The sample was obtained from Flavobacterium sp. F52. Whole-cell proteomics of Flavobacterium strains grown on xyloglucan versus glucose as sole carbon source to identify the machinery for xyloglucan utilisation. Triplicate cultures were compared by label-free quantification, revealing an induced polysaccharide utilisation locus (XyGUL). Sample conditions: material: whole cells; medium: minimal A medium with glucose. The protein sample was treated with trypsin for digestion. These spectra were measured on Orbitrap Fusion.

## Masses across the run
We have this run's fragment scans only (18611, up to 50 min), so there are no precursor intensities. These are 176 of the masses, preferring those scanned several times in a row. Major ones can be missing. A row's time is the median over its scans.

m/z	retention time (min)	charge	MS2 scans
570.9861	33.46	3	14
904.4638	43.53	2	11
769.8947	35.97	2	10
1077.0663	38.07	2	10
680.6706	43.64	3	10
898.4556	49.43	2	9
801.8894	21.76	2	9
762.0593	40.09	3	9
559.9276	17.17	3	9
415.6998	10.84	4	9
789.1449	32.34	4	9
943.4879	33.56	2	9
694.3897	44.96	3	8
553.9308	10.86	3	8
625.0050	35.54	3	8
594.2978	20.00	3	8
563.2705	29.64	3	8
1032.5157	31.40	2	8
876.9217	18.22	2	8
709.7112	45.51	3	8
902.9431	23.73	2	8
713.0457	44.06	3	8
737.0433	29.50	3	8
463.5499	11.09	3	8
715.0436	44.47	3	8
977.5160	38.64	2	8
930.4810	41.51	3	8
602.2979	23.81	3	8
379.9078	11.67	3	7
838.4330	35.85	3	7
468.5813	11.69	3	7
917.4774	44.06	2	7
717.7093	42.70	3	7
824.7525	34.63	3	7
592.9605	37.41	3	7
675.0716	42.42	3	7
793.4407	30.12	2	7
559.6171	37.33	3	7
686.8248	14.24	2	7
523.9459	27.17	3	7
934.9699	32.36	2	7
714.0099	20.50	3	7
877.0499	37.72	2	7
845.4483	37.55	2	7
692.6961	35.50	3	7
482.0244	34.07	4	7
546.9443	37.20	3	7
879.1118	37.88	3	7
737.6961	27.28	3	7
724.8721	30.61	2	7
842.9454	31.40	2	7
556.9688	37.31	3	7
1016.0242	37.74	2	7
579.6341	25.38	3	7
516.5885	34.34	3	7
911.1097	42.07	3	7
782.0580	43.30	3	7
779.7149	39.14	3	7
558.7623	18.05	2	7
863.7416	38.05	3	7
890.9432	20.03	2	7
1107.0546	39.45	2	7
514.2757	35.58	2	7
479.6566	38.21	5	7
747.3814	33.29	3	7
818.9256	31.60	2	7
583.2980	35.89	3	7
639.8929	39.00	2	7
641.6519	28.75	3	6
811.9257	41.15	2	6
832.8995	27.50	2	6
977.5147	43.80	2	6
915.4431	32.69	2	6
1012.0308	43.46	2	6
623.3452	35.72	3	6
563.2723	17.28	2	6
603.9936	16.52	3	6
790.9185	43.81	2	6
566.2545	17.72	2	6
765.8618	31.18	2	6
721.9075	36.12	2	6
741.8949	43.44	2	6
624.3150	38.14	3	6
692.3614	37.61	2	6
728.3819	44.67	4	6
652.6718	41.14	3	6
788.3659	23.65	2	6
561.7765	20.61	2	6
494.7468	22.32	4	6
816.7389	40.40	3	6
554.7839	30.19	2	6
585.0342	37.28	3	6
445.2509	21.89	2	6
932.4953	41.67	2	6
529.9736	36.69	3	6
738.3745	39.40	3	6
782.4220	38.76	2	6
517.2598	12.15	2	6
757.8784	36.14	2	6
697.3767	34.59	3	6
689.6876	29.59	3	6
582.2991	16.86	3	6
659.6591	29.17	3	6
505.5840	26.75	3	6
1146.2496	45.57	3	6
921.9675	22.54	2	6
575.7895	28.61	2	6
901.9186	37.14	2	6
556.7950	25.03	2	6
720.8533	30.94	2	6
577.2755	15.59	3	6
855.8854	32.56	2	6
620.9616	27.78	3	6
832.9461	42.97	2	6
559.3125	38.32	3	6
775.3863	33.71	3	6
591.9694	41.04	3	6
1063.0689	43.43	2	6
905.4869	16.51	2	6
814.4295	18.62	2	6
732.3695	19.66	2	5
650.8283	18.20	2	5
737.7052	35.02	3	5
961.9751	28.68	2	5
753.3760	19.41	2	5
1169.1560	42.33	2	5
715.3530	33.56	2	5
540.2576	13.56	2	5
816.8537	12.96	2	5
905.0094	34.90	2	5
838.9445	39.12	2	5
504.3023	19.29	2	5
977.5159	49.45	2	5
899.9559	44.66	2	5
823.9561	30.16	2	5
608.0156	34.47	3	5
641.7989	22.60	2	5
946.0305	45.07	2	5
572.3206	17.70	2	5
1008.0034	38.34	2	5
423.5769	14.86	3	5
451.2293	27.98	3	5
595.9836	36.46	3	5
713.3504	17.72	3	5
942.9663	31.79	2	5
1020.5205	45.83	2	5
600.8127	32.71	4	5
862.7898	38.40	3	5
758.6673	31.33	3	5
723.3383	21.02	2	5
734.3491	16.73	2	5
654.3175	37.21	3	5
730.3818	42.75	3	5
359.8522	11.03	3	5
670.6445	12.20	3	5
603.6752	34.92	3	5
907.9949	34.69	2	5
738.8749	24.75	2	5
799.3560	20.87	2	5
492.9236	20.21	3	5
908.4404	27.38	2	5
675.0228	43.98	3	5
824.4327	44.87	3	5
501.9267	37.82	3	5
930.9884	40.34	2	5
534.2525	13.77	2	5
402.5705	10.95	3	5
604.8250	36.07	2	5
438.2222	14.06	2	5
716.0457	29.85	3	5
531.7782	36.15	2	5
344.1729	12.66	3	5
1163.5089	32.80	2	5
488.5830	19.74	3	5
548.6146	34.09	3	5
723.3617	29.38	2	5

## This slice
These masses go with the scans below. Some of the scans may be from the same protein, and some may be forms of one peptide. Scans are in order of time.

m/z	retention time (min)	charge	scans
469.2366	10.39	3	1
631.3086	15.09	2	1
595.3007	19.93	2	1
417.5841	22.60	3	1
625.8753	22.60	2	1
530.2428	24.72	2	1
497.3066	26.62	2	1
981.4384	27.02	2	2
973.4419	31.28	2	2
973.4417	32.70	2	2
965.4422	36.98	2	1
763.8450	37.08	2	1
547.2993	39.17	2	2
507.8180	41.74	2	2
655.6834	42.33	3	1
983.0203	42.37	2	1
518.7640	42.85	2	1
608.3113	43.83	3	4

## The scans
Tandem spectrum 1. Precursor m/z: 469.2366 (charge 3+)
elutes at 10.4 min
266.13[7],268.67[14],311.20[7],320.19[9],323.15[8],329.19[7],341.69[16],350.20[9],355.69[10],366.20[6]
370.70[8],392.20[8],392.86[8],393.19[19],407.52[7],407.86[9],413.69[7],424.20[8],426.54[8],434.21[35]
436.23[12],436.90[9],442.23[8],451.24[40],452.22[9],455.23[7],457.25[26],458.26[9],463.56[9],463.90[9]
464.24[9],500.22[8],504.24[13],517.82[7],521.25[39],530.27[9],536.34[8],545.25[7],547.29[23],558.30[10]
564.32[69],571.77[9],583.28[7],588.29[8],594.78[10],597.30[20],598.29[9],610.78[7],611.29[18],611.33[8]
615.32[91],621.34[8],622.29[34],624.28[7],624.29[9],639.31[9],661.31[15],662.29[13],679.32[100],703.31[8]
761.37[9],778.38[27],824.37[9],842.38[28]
Fragment matches: {"internal AHN": 323.15, "y(3)-CH4SO": 329.19, "b(6)-NH3++": 355.69, "y(3)": 393.19, "y(11)+++": 426.54, "b(4)-NH3": 434.21, "internal AHNI": 436.23, "b(4)": 451.24, "y(4)-CH4SO": 457.25, "prec-NH3+++": 463.56, "y(4)": 521.25, "b(5)-NH3": 547.29, "b(5)": 564.32, "b(10)-H2O++": 571.77, "y(10)-H2O++": 594.78, "y(6)-CH4SO": 615.32, "y(5)": 622.29, "y(11)++": 639.31, "y(6)-H2O": 661.31, "y(6)-NH3": 662.29, "y(6)": 679.32, "y(7)-CH4SO": 778.38, "y(7)-H2O": 824.37, "y(7)": 842.38}
Candidates, best first:
1) KAHNIYGTQM(ox)AR	very strong, 99%
Source protein: Alpha-glucosidase (NU08_2370, A0A444VZ18, Flavobacterium anhuiense)

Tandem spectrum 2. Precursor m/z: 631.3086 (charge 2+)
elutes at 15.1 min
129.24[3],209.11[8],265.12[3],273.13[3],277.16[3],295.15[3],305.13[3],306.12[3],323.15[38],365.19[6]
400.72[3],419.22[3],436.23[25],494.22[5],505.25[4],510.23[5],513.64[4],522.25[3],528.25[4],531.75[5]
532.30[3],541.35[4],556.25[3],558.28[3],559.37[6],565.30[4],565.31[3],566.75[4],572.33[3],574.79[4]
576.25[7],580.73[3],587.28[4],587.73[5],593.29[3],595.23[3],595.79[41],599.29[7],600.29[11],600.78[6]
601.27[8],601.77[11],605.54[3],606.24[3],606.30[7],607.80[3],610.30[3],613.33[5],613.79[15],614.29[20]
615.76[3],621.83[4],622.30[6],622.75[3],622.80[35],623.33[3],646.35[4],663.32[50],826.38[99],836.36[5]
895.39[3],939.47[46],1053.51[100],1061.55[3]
Fragment matches: {"a(3)": 295.15, "b(3)-H2O": 305.13, "b(3)-NH3": 306.12, "b(3)": 323.15, "internal HNI": 365.19, "b(4)": 436.23, "y(4)": 505.25, "y(10)-NH3++": 587.28, "y(10)++": 595.79, "b(5)": 599.29, "y(5)": 606.30, "prec-H2O++": 622.30, "prec-NH3++": 622.80, "y(6)": 663.32, "y(7)": 826.38, "y(8)": 939.47, "y(9)": 1053.51}
Candidates, best first:
1) AHNIYGTQMAR	very strong, 99%
Source protein: Alpha-glucosidase (NU08_2370, A0A444VZ18, Flavobacterium anhuiense)

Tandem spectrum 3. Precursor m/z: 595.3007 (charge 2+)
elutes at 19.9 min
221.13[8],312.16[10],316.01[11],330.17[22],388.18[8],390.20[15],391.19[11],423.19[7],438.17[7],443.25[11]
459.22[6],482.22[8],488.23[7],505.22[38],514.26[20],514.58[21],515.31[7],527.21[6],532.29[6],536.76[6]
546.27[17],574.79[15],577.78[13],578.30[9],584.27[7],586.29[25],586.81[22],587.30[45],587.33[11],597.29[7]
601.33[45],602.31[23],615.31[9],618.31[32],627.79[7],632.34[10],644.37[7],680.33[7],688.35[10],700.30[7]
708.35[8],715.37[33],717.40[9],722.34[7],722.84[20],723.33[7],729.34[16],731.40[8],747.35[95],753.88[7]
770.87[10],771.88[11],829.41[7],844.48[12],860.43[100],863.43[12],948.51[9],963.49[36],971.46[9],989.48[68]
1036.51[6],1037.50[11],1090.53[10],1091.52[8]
Fragment matches: {"b(3)": 330.17, "y(3)": 390.20, "b(4)": 443.25, "y(4)": 505.22, "y(9)-H2O++": 536.76, "prec-H2O++": 586.29, "y(5)": 618.31, "y(6)-H2O": 729.34, "y(6)": 747.35, "y(7)": 860.43, "y(8)-H2O": 971.46, "y(8)": 989.48, "y(9)": 1090.53}
Candidates, best first:
1) VTEIEIDNEK	very strong, 99%
Source protein: Alpha-glucosidase (NU08_2370, A0A444VZ18, Flavobacterium anhuiense)

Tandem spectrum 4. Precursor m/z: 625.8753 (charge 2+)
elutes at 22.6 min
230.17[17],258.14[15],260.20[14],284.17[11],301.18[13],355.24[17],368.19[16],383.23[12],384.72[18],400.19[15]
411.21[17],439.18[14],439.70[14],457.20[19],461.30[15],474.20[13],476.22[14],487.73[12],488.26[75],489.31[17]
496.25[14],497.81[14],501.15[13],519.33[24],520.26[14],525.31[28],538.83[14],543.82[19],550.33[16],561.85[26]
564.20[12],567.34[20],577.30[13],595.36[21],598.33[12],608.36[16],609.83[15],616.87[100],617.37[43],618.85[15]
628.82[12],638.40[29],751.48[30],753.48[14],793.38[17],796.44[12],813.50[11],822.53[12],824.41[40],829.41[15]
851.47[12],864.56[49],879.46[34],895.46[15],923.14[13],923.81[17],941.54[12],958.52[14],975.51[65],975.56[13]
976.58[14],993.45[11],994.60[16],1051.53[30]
Fragment matches: {"b(2)": 258.14, "y(2)": 284.17, "y(4)": 525.31, "b(9)-H2O++": 543.82, "prec-H2O++": 616.87, "prec-NH3++": 617.37, "y(5)": 638.40, "y(6)": 751.48, "y(7)": 864.56, "y(8)-NH3": 976.58}
Candidates, best first:
1) EKELIIQLHK	very strong, 99%
Source protein: Alpha-glucosidase (NU08_2370, A0A444VZ18, Flavobacterium anhuiense)

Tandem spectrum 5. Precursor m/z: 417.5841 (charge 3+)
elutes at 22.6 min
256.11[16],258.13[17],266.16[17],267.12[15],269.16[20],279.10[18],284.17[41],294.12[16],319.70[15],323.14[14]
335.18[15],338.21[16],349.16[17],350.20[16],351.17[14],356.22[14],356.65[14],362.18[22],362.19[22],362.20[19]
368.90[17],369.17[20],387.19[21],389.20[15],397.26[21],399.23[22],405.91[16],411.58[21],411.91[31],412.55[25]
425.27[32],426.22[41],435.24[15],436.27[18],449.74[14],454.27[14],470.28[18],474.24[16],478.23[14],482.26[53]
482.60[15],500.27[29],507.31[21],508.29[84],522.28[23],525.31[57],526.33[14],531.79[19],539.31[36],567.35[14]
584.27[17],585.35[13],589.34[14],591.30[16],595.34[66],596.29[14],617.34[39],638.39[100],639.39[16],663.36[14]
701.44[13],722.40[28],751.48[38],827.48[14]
The same neutral mass as scan 4, in a different charge state and at about the same time. The peaks in common include that scan's y(2), y(4), y(5) and y(6).
Fragment matches: {"y(2)-H2O": 266.16, "y(2)": 284.17, "y(5)++": 319.70, "internal ELI-H2O": 338.21, "internal ELI": 356.22, "b(3)-H2O": 369.17, "b(3)": 387.19, "y(3)": 397.26, "prec-H2O+++": 411.58, "prec-NH3+++": 411.91, "b(4)-H2O": 482.26, "b(4)": 500.27, "y(4)-H2O": 507.31, "y(4)-NH3": 508.29, "y(4)": 525.31, "b(5)-H2O": 595.34, "y(5)": 638.39, "y(6)": 751.48}
Candidates, best first:
1) EKELIIQLHK	very strong, 99%
Source protein: Alpha-glucosidase (NU08_2370, A0A444VZ18, Flavobacterium anhuiense)

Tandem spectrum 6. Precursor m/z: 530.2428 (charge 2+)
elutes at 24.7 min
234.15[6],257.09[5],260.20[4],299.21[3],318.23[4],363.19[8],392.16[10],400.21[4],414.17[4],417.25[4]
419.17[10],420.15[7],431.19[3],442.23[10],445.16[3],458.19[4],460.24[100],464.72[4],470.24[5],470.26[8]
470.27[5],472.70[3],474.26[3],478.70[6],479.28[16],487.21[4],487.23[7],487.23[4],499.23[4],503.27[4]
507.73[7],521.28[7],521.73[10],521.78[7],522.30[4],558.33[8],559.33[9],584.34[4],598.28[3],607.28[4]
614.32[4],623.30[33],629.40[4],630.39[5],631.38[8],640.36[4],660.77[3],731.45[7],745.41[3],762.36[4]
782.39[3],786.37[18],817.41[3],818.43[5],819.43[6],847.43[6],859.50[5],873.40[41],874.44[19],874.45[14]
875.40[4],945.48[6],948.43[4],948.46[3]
Fragment matches: {"y(2)": 234.15, "y(3)": 363.19, "internal SYY": 414.17, "b(3)-H2O": 419.17, "y(4)-H2O": 442.23, "y(4)": 460.24, "prec-NH3++": 521.73, "y(5)": 623.30, "y(6)": 786.37, "y(7)": 873.40}
Candidates, best first:
1) WSYYPESK	very strong, 99%
Source protein: Alpha-glucosidase (NU08_2370, A0A444VZ18, Flavobacterium anhuiense)

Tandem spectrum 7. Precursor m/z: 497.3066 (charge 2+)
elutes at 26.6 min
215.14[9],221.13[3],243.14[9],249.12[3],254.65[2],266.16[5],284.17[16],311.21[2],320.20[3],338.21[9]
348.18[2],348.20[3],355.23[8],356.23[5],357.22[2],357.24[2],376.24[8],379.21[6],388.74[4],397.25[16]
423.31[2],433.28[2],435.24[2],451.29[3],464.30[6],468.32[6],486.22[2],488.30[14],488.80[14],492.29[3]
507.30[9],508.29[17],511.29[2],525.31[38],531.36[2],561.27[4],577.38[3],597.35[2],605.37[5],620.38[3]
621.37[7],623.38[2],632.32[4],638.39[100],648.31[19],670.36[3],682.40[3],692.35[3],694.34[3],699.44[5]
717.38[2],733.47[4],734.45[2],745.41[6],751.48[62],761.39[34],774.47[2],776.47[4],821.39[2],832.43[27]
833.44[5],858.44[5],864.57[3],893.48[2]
Relative to scan 5, the neutral mass is about 257.13 Da lighter. The peaks in common include scan 5's y(2), y(3), y(4), y(5) and y(6). Moved by the same mass: that scan's b(4) to 243.14 (b(2) here).
Fragment matches: {"a(2)": 215.14, "b(2)": 243.14, "y(4)-NH3++": 254.65, "y(2)": 284.17, "b(3)-H2O": 338.21, "internal IIQ": 355.23, "y(6)++": 376.24, "internal QLH": 379.21, "y(3)": 397.25, "b(4)-H2O": 451.29, "internal LIIQ": 468.32, "prec-H2O++": 488.30, "prec-H2O++ iso1": 488.80, "internal IQLH": 492.29, "y(4)-H2O": 507.30, "y(4)-NH3": 508.29, "y(4)": 525.31, "y(5)-NH3": 621.37, "y(5)": 638.39, "y(6)-NH3": 734.45, "y(6)": 751.48, "y(7)": 864.57}
Candidates, best first:
1) ELIIQLHK	very strong, 99%
Source protein: Alpha-glucosidase (NU08_2370, A0A444VZ18, Flavobacterium anhuiense)

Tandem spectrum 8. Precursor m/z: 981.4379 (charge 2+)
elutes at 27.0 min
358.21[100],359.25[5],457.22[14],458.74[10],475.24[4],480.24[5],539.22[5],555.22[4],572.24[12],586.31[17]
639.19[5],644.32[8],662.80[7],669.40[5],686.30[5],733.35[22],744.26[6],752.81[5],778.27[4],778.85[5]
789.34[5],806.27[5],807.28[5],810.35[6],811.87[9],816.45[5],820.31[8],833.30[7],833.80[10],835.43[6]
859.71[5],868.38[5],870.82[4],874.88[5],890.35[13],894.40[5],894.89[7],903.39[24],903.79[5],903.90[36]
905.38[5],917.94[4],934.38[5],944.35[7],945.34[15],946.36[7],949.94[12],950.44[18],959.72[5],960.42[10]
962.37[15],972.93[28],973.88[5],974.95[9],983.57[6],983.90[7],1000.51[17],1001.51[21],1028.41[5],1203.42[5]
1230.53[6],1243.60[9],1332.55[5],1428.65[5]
Fragment matches: {"y(3)": 358.21, "b(4)": 457.22, "b(5)-NH3": 555.22, "b(5)": 572.24, "y(5)": 586.31, "y(6)": 733.35, "y(14)++": 810.35, "y(15)-H2O++": 894.40, "y(15)-H2O++ iso1": 894.89, "y(15)++": 903.39, "y(15)++ iso1": 903.90, "b(8)-H2O": 944.35, "b(8)-NH3": 945.34, "b(8)": 962.37, "prec-NH3++": 972.93, "y(9)": 1000.51, "y(9) iso1": 1001.51, "y(11)": 1243.60}
Candidates, best first:
1) GVWNDM(ox)NEPAVM(ox)EVPNK	very strong, 99%
Source protein: Alpha-glucosidase (NU08_2370, A0A444VZ18, Flavobacterium anhuiense)

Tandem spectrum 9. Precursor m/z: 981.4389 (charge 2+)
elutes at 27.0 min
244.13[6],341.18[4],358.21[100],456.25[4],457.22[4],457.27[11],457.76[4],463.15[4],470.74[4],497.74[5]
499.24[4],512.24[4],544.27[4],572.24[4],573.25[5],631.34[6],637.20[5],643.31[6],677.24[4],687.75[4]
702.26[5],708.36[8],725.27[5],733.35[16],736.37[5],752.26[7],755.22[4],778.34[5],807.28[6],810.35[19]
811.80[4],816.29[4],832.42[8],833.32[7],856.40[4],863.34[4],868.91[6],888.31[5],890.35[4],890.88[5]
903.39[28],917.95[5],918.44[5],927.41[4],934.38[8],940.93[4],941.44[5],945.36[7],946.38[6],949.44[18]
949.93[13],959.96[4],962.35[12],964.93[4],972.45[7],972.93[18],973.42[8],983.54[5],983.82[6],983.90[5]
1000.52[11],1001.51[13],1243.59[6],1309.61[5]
The same precursor as scan 8 and at about the same time. The peaks in common include that scan's b(5), b(8), y(3), y(6), y(9), y(11), y(14)++ and y(15)++.
Fragment matches: {"y(2)-NH3": 244.13, "y(3)-NH3": 341.18, "y(3)": 358.21, "b(4)": 457.22, "y(4)": 457.27, "b(5)": 572.24, "internal PAVM(ox)EV": 643.31, "b(6)-NH3": 702.26, "y(6)": 733.35, "y(14)++": 810.35, "b(7)-NH3": 816.29, "y(7)": 832.42, "b(7)": 833.32, "y(15)++": 903.39, "prec-CH4SO++": 949.44, "b(8)": 962.35, "prec-NH3++": 972.93, "y(9)": 1000.52, "y(9) iso1": 1001.51, "y(11)": 1243.59}
Candidates, best first:
1) GVWNDM(ox)NEPAVM(ox)EVPNK	very strong, 99%
Source protein: Alpha-glucosidase (NU08_2370, A0A444VZ18, Flavobacterium anhuiense)

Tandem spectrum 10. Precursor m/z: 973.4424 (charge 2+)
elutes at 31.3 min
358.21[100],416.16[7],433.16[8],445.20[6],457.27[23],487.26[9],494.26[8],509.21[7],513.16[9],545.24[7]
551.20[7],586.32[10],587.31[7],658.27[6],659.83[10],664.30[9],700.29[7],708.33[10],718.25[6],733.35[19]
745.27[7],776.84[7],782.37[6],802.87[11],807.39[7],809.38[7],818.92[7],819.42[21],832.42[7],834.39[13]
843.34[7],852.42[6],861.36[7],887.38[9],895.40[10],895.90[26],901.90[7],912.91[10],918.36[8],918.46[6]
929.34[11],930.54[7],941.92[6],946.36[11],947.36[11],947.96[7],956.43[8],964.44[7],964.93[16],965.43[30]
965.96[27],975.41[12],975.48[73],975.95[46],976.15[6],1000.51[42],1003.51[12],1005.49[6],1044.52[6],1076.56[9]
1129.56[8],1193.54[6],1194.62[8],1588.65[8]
Relative to scan 8, this peptide measures about 15.99 Da lighter. The peaks in common include scan 8's y(3), y(5), y(6) and y(9). Moved by the same mass, divided by the ion's charge: that scan's b(8) to 946.36, y(15)++ to 895.40.
Fragment matches: {"y(3)": 358.21, "y(4)": 457.27, "y(5)": 586.32, "y(6)": 733.35, "y(7)": 832.42, "y(15)++": 895.40, "b(8)-NH3": 929.34, "b(8)": 946.36, "b(8) iso1": 947.36, "prec-H2O++": 964.44, "prec-NH3++": 964.93, "prec-NH3++ iso1": 965.43, "y(9)": 1000.51, "y(10)": 1129.56, "b(14)": 1588.65}
Candidates, best first:
1) GVWNDMNEPAVM(ox)EVPNK	very strong, 99%
Source protein: Alpha-glucosidase (NU08_2370, A0A444VZ18, Flavobacterium anhuiense)

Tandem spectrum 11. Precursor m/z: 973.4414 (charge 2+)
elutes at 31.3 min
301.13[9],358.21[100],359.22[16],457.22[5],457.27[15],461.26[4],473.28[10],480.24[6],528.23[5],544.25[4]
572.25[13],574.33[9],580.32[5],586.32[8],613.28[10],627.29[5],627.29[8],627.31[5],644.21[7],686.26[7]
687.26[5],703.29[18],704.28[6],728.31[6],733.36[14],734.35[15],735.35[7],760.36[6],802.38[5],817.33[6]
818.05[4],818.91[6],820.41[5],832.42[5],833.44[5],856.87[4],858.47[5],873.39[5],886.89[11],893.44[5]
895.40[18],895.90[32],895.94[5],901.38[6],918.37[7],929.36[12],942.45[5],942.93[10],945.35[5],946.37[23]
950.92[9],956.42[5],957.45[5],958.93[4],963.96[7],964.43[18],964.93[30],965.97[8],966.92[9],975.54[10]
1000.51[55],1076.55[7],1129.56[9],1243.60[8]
The same precursor as scan 10 and at about the same time. Shared peaks include that scan's y(3), y(4), y(5), y(6), y(7), y(9), y(10) and y(15)++.
Fragment matches: {"internal WN": 301.13, "y(3)": 358.21, "b(4)": 457.22, "y(4)": 457.27, "a(5)": 544.25, "b(5)": 572.25, "y(5)": 586.32, "b(6)-NH3": 686.26, "b(6)": 703.29, "y(6)": 733.36, "b(7)": 817.33, "y(7)": 832.42, "y(15)-NH3++": 886.89, "y(15)++": 895.40, "y(15)++ iso1": 895.90, "b(8)-NH3": 929.36, "b(8)": 946.37, "prec-H2O++": 964.43, "prec-NH3++": 964.93, "y(9)": 1000.51, "y(10)": 1129.56, "y(11)": 1243.60}
Candidates, best first:
1) GVWNDMNEPAVM(ox)EVPNK	very strong, 99%
Source protein: Alpha-glucosidase (NU08_2370, A0A444VZ18, Flavobacterium anhuiense)

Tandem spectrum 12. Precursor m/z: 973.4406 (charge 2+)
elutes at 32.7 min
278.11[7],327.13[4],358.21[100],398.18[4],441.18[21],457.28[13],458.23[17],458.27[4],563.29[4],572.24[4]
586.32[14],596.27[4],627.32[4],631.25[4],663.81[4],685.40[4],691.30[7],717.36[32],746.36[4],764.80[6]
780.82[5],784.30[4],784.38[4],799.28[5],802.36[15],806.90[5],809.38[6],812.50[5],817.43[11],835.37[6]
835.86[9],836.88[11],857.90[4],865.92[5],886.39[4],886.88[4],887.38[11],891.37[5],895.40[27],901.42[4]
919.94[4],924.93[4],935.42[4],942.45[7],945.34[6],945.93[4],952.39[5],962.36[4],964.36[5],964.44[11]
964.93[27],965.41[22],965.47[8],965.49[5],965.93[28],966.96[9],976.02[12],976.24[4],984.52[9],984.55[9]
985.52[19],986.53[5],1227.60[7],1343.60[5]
Same precursor as scan 11. A modification may sit on another residue here, which would move the fragments between the two sites. Recurring here: scan 11's b(5), y(3), y(4), y(5) and y(15)++.
Fragment matches: {"y(3)": 358.21, "y(4)": 457.28, "b(5)": 572.24, "y(5)": 586.32, "internal PAVMEV": 627.32, "y(6)": 717.36, "y(14)++": 802.36, "y(15)-H2O++": 886.39, "y(15)-NH3++": 886.88, "y(15)++": 895.40, "b(8)-NH3": 945.34, "b(8)": 962.36, "prec-H2O++": 964.44, "prec-NH3++": 964.93, "y(9)": 984.52, "y(11)": 1227.60}
Candidates, best first:
1) GVWNDM(ox)NEPAVMEVPNK	very strong, 99%
Source protein: Alpha-glucosidase (NU08_2370, A0A444VZ18, Flavobacterium anhuiense)

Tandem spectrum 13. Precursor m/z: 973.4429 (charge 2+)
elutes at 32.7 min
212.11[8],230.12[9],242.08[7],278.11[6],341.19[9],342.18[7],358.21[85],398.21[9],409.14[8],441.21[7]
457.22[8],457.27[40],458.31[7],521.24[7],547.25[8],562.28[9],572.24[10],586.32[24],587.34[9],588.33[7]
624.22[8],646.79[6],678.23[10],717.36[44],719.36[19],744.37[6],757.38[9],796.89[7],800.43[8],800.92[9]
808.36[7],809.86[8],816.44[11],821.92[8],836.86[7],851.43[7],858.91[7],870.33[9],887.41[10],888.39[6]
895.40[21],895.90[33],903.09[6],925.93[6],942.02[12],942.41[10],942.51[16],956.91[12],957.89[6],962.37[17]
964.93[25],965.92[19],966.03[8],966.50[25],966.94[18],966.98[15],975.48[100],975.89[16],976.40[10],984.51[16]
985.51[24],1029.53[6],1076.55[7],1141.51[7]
The same precursor as scan 10. A modification may sit on another residue here, which would move the fragments between the two sites. Recurring here: scan 10's y(3), y(4), y(5) and y(15)++.
Fragment matches: {"y(3)": 358.21, "b(4)": 457.22, "y(4)": 457.27, "b(5)": 572.24, "y(5)": 586.32, "y(6)": 717.36, "y(7)": 816.44, "y(15)++": 895.40, "y(15)++ iso1": 895.90, "b(8)": 962.37, "prec-NH3++": 964.93, "y(9)-H2O": 966.50, "y(9)": 984.51}
Candidates, best first:
1) GVWNDM(ox)NEPAVMEVPNK	very strong, 99%
Source protein: Alpha-glucosidase (NU08_2370, A0A444VZ18, Flavobacterium anhuiense)

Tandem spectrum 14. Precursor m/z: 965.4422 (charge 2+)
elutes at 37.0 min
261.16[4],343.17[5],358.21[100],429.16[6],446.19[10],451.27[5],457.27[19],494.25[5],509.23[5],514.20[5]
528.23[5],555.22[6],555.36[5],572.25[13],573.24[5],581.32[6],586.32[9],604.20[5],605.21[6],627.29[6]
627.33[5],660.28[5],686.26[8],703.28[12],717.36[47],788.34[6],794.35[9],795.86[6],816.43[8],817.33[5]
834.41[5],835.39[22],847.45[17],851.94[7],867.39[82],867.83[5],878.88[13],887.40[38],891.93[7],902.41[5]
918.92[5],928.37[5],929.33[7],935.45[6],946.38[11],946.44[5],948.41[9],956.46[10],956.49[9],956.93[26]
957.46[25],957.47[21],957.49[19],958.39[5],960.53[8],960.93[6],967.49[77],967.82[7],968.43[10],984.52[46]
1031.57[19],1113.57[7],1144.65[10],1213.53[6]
Relative to scan 12, the neutral mass is about 16.00 Da lighter. Recurring here: that scan's b(5), y(3), y(4), y(5), y(6) and y(9). Moved by the same mass, divided by the ion's charge: scan 12's b(8) to 946.38, y(14)++ to 794.35, y(15)++ to 887.40.
Fragment matches: {"y(2)": 261.16, "b(3)": 343.17, "y(3)": 358.21, "y(4)": 457.27, "b(5)-NH3": 555.22, "b(5)": 572.25, "y(5)": 586.32, "b(6)-NH3": 686.26, "b(6)": 703.28, "y(6)": 717.36, "y(14)++": 794.35, "y(7)": 816.43, "b(7)": 817.33, "y(15)-NH3++": 878.88, "y(15)++": 887.40, "b(8)-H2O": 928.37, "b(8)-NH3": 929.33, "b(8)": 946.38, "prec-H2O++": 956.46, "prec-NH3++": 956.93, "y(9)-NH3": 967.49, "y(9)": 984.52, "y(10)": 1113.57, "b(11)": 1213.53}
Candidates, best first:
1) GVWNDMNEPAVMEVPNK	very strong, 99%
Source protein: Alpha-glucosidase (NU08_2370, A0A444VZ18, Flavobacterium anhuiense)

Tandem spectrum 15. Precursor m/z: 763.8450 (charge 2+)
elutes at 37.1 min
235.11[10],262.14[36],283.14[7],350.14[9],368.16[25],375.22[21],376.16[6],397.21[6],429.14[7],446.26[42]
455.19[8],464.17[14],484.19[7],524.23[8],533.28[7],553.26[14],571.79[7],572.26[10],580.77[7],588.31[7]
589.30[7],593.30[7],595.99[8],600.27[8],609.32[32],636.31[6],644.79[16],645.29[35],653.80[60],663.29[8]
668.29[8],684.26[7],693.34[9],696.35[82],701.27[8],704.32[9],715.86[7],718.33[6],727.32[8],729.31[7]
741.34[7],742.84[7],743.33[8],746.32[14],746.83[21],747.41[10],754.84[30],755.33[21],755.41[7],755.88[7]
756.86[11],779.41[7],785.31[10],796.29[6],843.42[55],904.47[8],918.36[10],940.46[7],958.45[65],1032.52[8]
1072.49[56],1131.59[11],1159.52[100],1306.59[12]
Fragment matches: {"internal FS": 235.11, "y(2)": 262.14, "b(3)": 368.16, "y(3)": 375.22, "y(4)": 446.26, "b(4)": 455.19, "internal FSND": 464.17, "y(5)": 609.32, "y(11)-H2O++": 644.79, "y(11)-NH3++": 645.29, "y(11)++": 653.80, "b(6)": 684.26, "y(6)": 696.35, "prec-H2O++": 754.84, "prec-NH3++": 755.33, "y(7)": 843.42, "b(8)": 918.36, "y(8)": 958.45, "y(9)": 1072.49, "y(10)": 1159.52, "y(11)": 1306.59}
Candidates, best first:
1) GYFSNDFSYAIDK	very strong, 99%
Source protein: Alpha-glucosidase (NU08_2370, A0A444VZ18, Flavobacterium anhuiense)

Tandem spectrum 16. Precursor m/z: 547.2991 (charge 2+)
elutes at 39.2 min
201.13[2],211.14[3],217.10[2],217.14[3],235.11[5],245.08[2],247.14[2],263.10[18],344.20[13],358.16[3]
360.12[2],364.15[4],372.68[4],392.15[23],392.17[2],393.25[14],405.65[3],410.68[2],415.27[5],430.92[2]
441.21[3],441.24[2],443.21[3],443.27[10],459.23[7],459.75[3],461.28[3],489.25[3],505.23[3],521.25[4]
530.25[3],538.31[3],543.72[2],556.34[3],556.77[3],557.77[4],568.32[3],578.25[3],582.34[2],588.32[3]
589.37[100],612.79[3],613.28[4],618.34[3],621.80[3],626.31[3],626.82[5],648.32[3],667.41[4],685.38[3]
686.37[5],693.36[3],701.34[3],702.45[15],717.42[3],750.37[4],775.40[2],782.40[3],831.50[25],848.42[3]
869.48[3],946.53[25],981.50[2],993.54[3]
Fragment matches: {"internal IP": 211.14, "a(2)": 235.11, "internal DE": 245.08, "internal VF": 247.14, "b(2)": 263.10, "internal PVF": 344.20, "internal DEI": 358.16, "a(3)": 364.15, "b(3)": 392.15, "y(3)": 393.25, "internal PVFV": 443.27, "b(4)": 505.23, "y(5)": 589.37, "b(6)": 701.34, "y(6)": 702.45, "y(7)": 831.50, "b(7)": 848.42, "y(8)": 946.53}
Candidates, best first:
1) FDEIPVFVK	very strong, 99%
Source protein: Alpha-glucosidase (NU08_2370, A0A444VZ18, Flavobacterium anhuiense)

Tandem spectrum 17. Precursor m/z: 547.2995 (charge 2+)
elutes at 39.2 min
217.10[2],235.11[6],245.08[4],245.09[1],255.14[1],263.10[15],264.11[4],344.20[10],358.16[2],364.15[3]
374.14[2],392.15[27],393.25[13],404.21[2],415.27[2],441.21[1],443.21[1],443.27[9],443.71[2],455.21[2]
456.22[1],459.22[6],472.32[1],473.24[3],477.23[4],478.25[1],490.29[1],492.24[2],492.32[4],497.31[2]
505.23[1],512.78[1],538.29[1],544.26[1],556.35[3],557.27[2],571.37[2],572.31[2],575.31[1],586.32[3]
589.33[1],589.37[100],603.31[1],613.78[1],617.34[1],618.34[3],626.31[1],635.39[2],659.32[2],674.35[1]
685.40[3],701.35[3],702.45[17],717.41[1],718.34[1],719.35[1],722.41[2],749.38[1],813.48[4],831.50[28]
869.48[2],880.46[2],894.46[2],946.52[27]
Same precursor as scan 16 and at about the same time. The peaks in common include scan 16's b(3), b(4), b(6), y(3), y(5), y(6), y(7) and y(8).
Fragment matches: {"internal DE": 245.08, "b(2)-H2O": 245.09, "b(2)": 263.10, "internal PVF": 344.20, "internal DEI": 358.16, "a(3)": 364.15, "b(3)-H2O": 374.14, "b(3)": 392.15, "y(3)": 393.25, "internal PVFV": 443.27, "internal DEIP": 455.21, "a(4)": 477.23, "y(4)": 492.32, "b(4)": 505.23, "prec-H2O++": 538.29, "y(5)": 589.37, "b(6)": 701.35, "y(6)": 702.45, "y(7)-H2O": 813.48, "y(7)": 831.50, "y(8)": 946.52}
Candidates, best first:
1) FDEIPVFVK	very strong, 99%
Source protein: Alpha-glucosidase (NU08_2370, A0A444VZ18, Flavobacterium anhuiense)

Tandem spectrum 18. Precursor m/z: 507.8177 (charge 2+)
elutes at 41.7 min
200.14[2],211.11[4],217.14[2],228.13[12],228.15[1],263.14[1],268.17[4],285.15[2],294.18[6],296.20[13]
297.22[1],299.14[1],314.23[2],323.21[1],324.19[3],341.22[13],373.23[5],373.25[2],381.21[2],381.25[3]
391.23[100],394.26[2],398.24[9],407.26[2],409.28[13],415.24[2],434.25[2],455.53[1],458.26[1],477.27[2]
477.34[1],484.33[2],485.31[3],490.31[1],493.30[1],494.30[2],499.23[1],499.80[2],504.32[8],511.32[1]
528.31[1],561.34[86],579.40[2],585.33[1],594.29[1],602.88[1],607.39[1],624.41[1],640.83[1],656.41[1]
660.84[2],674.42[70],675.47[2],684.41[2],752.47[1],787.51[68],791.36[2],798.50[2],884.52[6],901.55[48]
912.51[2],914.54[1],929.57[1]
Fragment matches: {"a(2)": 200.14, "b(2)": 228.13, "internal GLP": 268.17, "y(2)": 294.18, "b(3)-H2O": 323.21, "b(3)-NH3": 324.19, "b(3)": 341.22, "internal IGLP": 381.25, "y(3)": 391.23, "y(7)++": 394.26, "internal NLIG": 398.24, "b(5)-NH3": 494.30, "y(4)": 504.32, "b(5)": 511.32, "y(5)": 561.34, "b(6)": 624.41, "y(6)": 674.42, "y(7)": 787.51, "y(8)-NH3": 884.52, "y(8)": 901.55}
Candidates, best first:
1) INLIGLPFK	very strong, 99%
Source protein: Alpha-glucosidase (NU08_2370, A0A444VZ18, Flavobacterium anhuiense)

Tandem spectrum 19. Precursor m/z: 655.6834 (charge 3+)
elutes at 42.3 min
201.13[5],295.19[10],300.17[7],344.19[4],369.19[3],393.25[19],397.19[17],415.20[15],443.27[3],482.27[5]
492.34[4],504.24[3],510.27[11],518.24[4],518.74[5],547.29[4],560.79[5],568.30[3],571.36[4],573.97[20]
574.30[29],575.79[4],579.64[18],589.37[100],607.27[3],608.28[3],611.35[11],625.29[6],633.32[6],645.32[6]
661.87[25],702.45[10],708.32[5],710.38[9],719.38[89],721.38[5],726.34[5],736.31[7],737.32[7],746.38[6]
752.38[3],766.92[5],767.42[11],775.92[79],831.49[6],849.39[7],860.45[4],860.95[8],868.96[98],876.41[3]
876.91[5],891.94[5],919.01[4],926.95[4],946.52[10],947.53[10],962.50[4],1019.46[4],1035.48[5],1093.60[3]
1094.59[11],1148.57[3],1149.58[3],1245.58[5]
Against scan 17, the neutral mass is about 871.44 Da heavier. Shared peaks include scan 17's y(3), y(5), y(6), y(7) and y(8).
Fragment matches: {"y(5)++": 295.19, "y(3)": 393.25, "internal WID": 415.20, "internal PVFV": 443.27, "b(8)++": 510.27, "y(9)++": 547.29, "y(5)": 589.37, "y(10)++": 611.35, "y(6)": 702.45, "b(6)-H2O": 726.34, "y(7)": 831.49, "y(8)": 946.52, "y(8) iso1": 947.53, "y(9)": 1093.60, "b(10)-H2O": 1245.58}
Candidates, best first:
1) EIWIDSKFDEIPVFVK	strong, 90%
Source protein: Alpha-glucosidase (NU08_2370, A0A444VZ18, Flavobacterium anhuiense)

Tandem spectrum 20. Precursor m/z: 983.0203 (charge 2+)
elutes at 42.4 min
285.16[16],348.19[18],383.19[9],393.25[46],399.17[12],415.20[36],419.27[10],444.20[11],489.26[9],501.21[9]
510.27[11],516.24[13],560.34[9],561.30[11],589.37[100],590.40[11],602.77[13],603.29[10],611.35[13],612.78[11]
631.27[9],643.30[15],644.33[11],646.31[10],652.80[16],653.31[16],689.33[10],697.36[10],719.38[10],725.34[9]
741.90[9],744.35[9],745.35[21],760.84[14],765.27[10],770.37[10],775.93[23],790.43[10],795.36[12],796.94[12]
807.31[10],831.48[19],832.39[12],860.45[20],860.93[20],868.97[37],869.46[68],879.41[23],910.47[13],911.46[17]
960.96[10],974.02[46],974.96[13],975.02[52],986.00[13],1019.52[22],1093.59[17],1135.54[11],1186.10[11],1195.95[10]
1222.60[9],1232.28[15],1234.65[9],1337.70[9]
The same neutral mass as scan 19, in a different charge state and at about the same time. Shared peaks include scan 19's b(8)++, y(3), y(5), y(9) and y(10)++.
Fragment matches: {"y(3)": 393.25, "internal WID": 415.20, "b(8)++": 510.27, "y(5)": 589.37, "y(10)++": 611.35, "b(6)": 744.35, "prec-H2O++": 974.02, "b(8)": 1019.52, "y(9)": 1093.59}
Candidates, best first:
1) EIWIDSKFDEIPVFVK	strong, 90%
Source protein: Alpha-glucosidase (NU08_2370, A0A444VZ18, Flavobacterium anhuiense)

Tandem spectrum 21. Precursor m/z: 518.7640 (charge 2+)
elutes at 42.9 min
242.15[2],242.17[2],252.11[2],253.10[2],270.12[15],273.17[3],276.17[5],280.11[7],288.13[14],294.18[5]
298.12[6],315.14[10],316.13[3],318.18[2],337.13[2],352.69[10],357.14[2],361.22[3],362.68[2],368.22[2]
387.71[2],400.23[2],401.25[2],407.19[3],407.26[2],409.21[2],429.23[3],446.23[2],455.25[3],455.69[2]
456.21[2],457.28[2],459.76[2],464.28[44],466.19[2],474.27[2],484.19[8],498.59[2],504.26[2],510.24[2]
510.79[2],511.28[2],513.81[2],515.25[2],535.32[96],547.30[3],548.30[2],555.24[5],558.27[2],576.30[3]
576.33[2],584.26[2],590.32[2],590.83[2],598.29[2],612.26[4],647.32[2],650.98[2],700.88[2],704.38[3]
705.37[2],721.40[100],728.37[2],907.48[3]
Fragment matches: {"internal AGL": 242.15, "y(2)-H2O": 276.17, "a(2)": 288.13, "y(2)": 294.18, "b(2)-H2O": 298.12, "internal WAG": 315.14, "b(2)": 316.13, "internal GLF": 318.18, "y(6)-NH3++": 352.69, "y(3)": 407.26, "y(4)": 464.28, "b(3)-H2O": 484.19, "prec-NH3++": 510.24, "y(5)": 535.32, "b(4)-H2O": 555.24, "b(5)-H2O": 612.26, "y(6)-NH3": 704.38, "y(6)": 721.40, "y(7)": 907.48}
Candidates, best first:
1) EWWAGLFK	very strong, 99%
Source protein: Alpha-glucosidase (NU08_2370, A0A444VZ18, Flavobacterium anhuiense)

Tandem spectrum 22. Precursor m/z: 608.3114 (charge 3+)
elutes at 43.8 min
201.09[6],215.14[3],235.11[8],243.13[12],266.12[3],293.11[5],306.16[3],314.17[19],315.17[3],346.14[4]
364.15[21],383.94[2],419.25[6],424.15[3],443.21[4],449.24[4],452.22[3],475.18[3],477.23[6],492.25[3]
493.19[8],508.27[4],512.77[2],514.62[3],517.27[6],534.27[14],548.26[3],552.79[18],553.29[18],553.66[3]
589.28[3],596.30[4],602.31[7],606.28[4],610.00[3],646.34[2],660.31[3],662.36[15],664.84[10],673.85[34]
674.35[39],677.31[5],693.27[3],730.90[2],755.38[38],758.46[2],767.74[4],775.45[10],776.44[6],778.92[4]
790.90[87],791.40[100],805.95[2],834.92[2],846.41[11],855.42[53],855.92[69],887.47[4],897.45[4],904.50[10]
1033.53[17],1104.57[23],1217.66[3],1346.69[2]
Fragment matches: nothing assigned
Candidates, best first: unassigned

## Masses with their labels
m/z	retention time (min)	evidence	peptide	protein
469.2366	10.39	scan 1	KAHNIYGTQM(ox)AR	Alpha-glucosidase (A0A444VZ18)
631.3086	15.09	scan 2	AHNIYGTQMAR	Alpha-glucosidase (A0A444VZ18)
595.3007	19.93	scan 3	VTEIEIDNEK	Alpha-glucosidase (A0A444VZ18)
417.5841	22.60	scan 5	EKELIIQLHK	Alpha-glucosidase (A0A444VZ18)
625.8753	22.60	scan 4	EKELIIQLHK	Alpha-glucosidase (A0A444VZ18)
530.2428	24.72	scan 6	WSYYPESK	Alpha-glucosidase (A0A444VZ18)
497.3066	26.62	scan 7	ELIIQLHK	Alpha-glucosidase (A0A444VZ18)
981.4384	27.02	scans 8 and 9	GVWNDM(ox)NEPAVM(ox)EVPNK	Alpha-glucosidase (A0A444VZ18)
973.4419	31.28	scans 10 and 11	GVWNDMNEPAVM(ox)EVPNK	Alpha-glucosidase (A0A444VZ18)
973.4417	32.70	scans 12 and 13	GVWNDM(ox)NEPAVMEVPNK	Alpha-glucosidase (A0A444VZ18)
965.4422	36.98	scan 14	GVWNDMNEPAVMEVPNK	Alpha-glucosidase (A0A444VZ18)
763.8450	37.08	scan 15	GYFSNDFSYAIDK	Alpha-glucosidase (A0A444VZ18)
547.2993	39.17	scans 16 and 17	FDEIPVFVK	Alpha-glucosidase (A0A444VZ18)
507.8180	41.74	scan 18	INLIGLPFK	Alpha-glucosidase (A0A444VZ18)
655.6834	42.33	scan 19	EIWIDSKFDEIPVFVK	Alpha-glucosidase (A0A444VZ18)
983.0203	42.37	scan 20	EIWIDSKFDEIPVFVK	Alpha-glucosidase (A0A444VZ18)
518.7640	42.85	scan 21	EWWAGLFK	Alpha-glucosidase (A0A444VZ18)
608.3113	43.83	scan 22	unknown	-

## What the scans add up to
- Scans 1, 2, 3, 4, 5, 6, 7, 8, 9, 10, 11, 12, 13, 14, 15, 16, 17, 18, 19, 20 and 21: 12 peptides of Alpha-glucosidase (NU08_2370, A0A444VZ18, Flavobacterium anhuiense). These scans cover residues 56-68, 266-273, 384-391, 401-417, 436-447, 653-668, 731-740 and 753-771 of its 799 residues.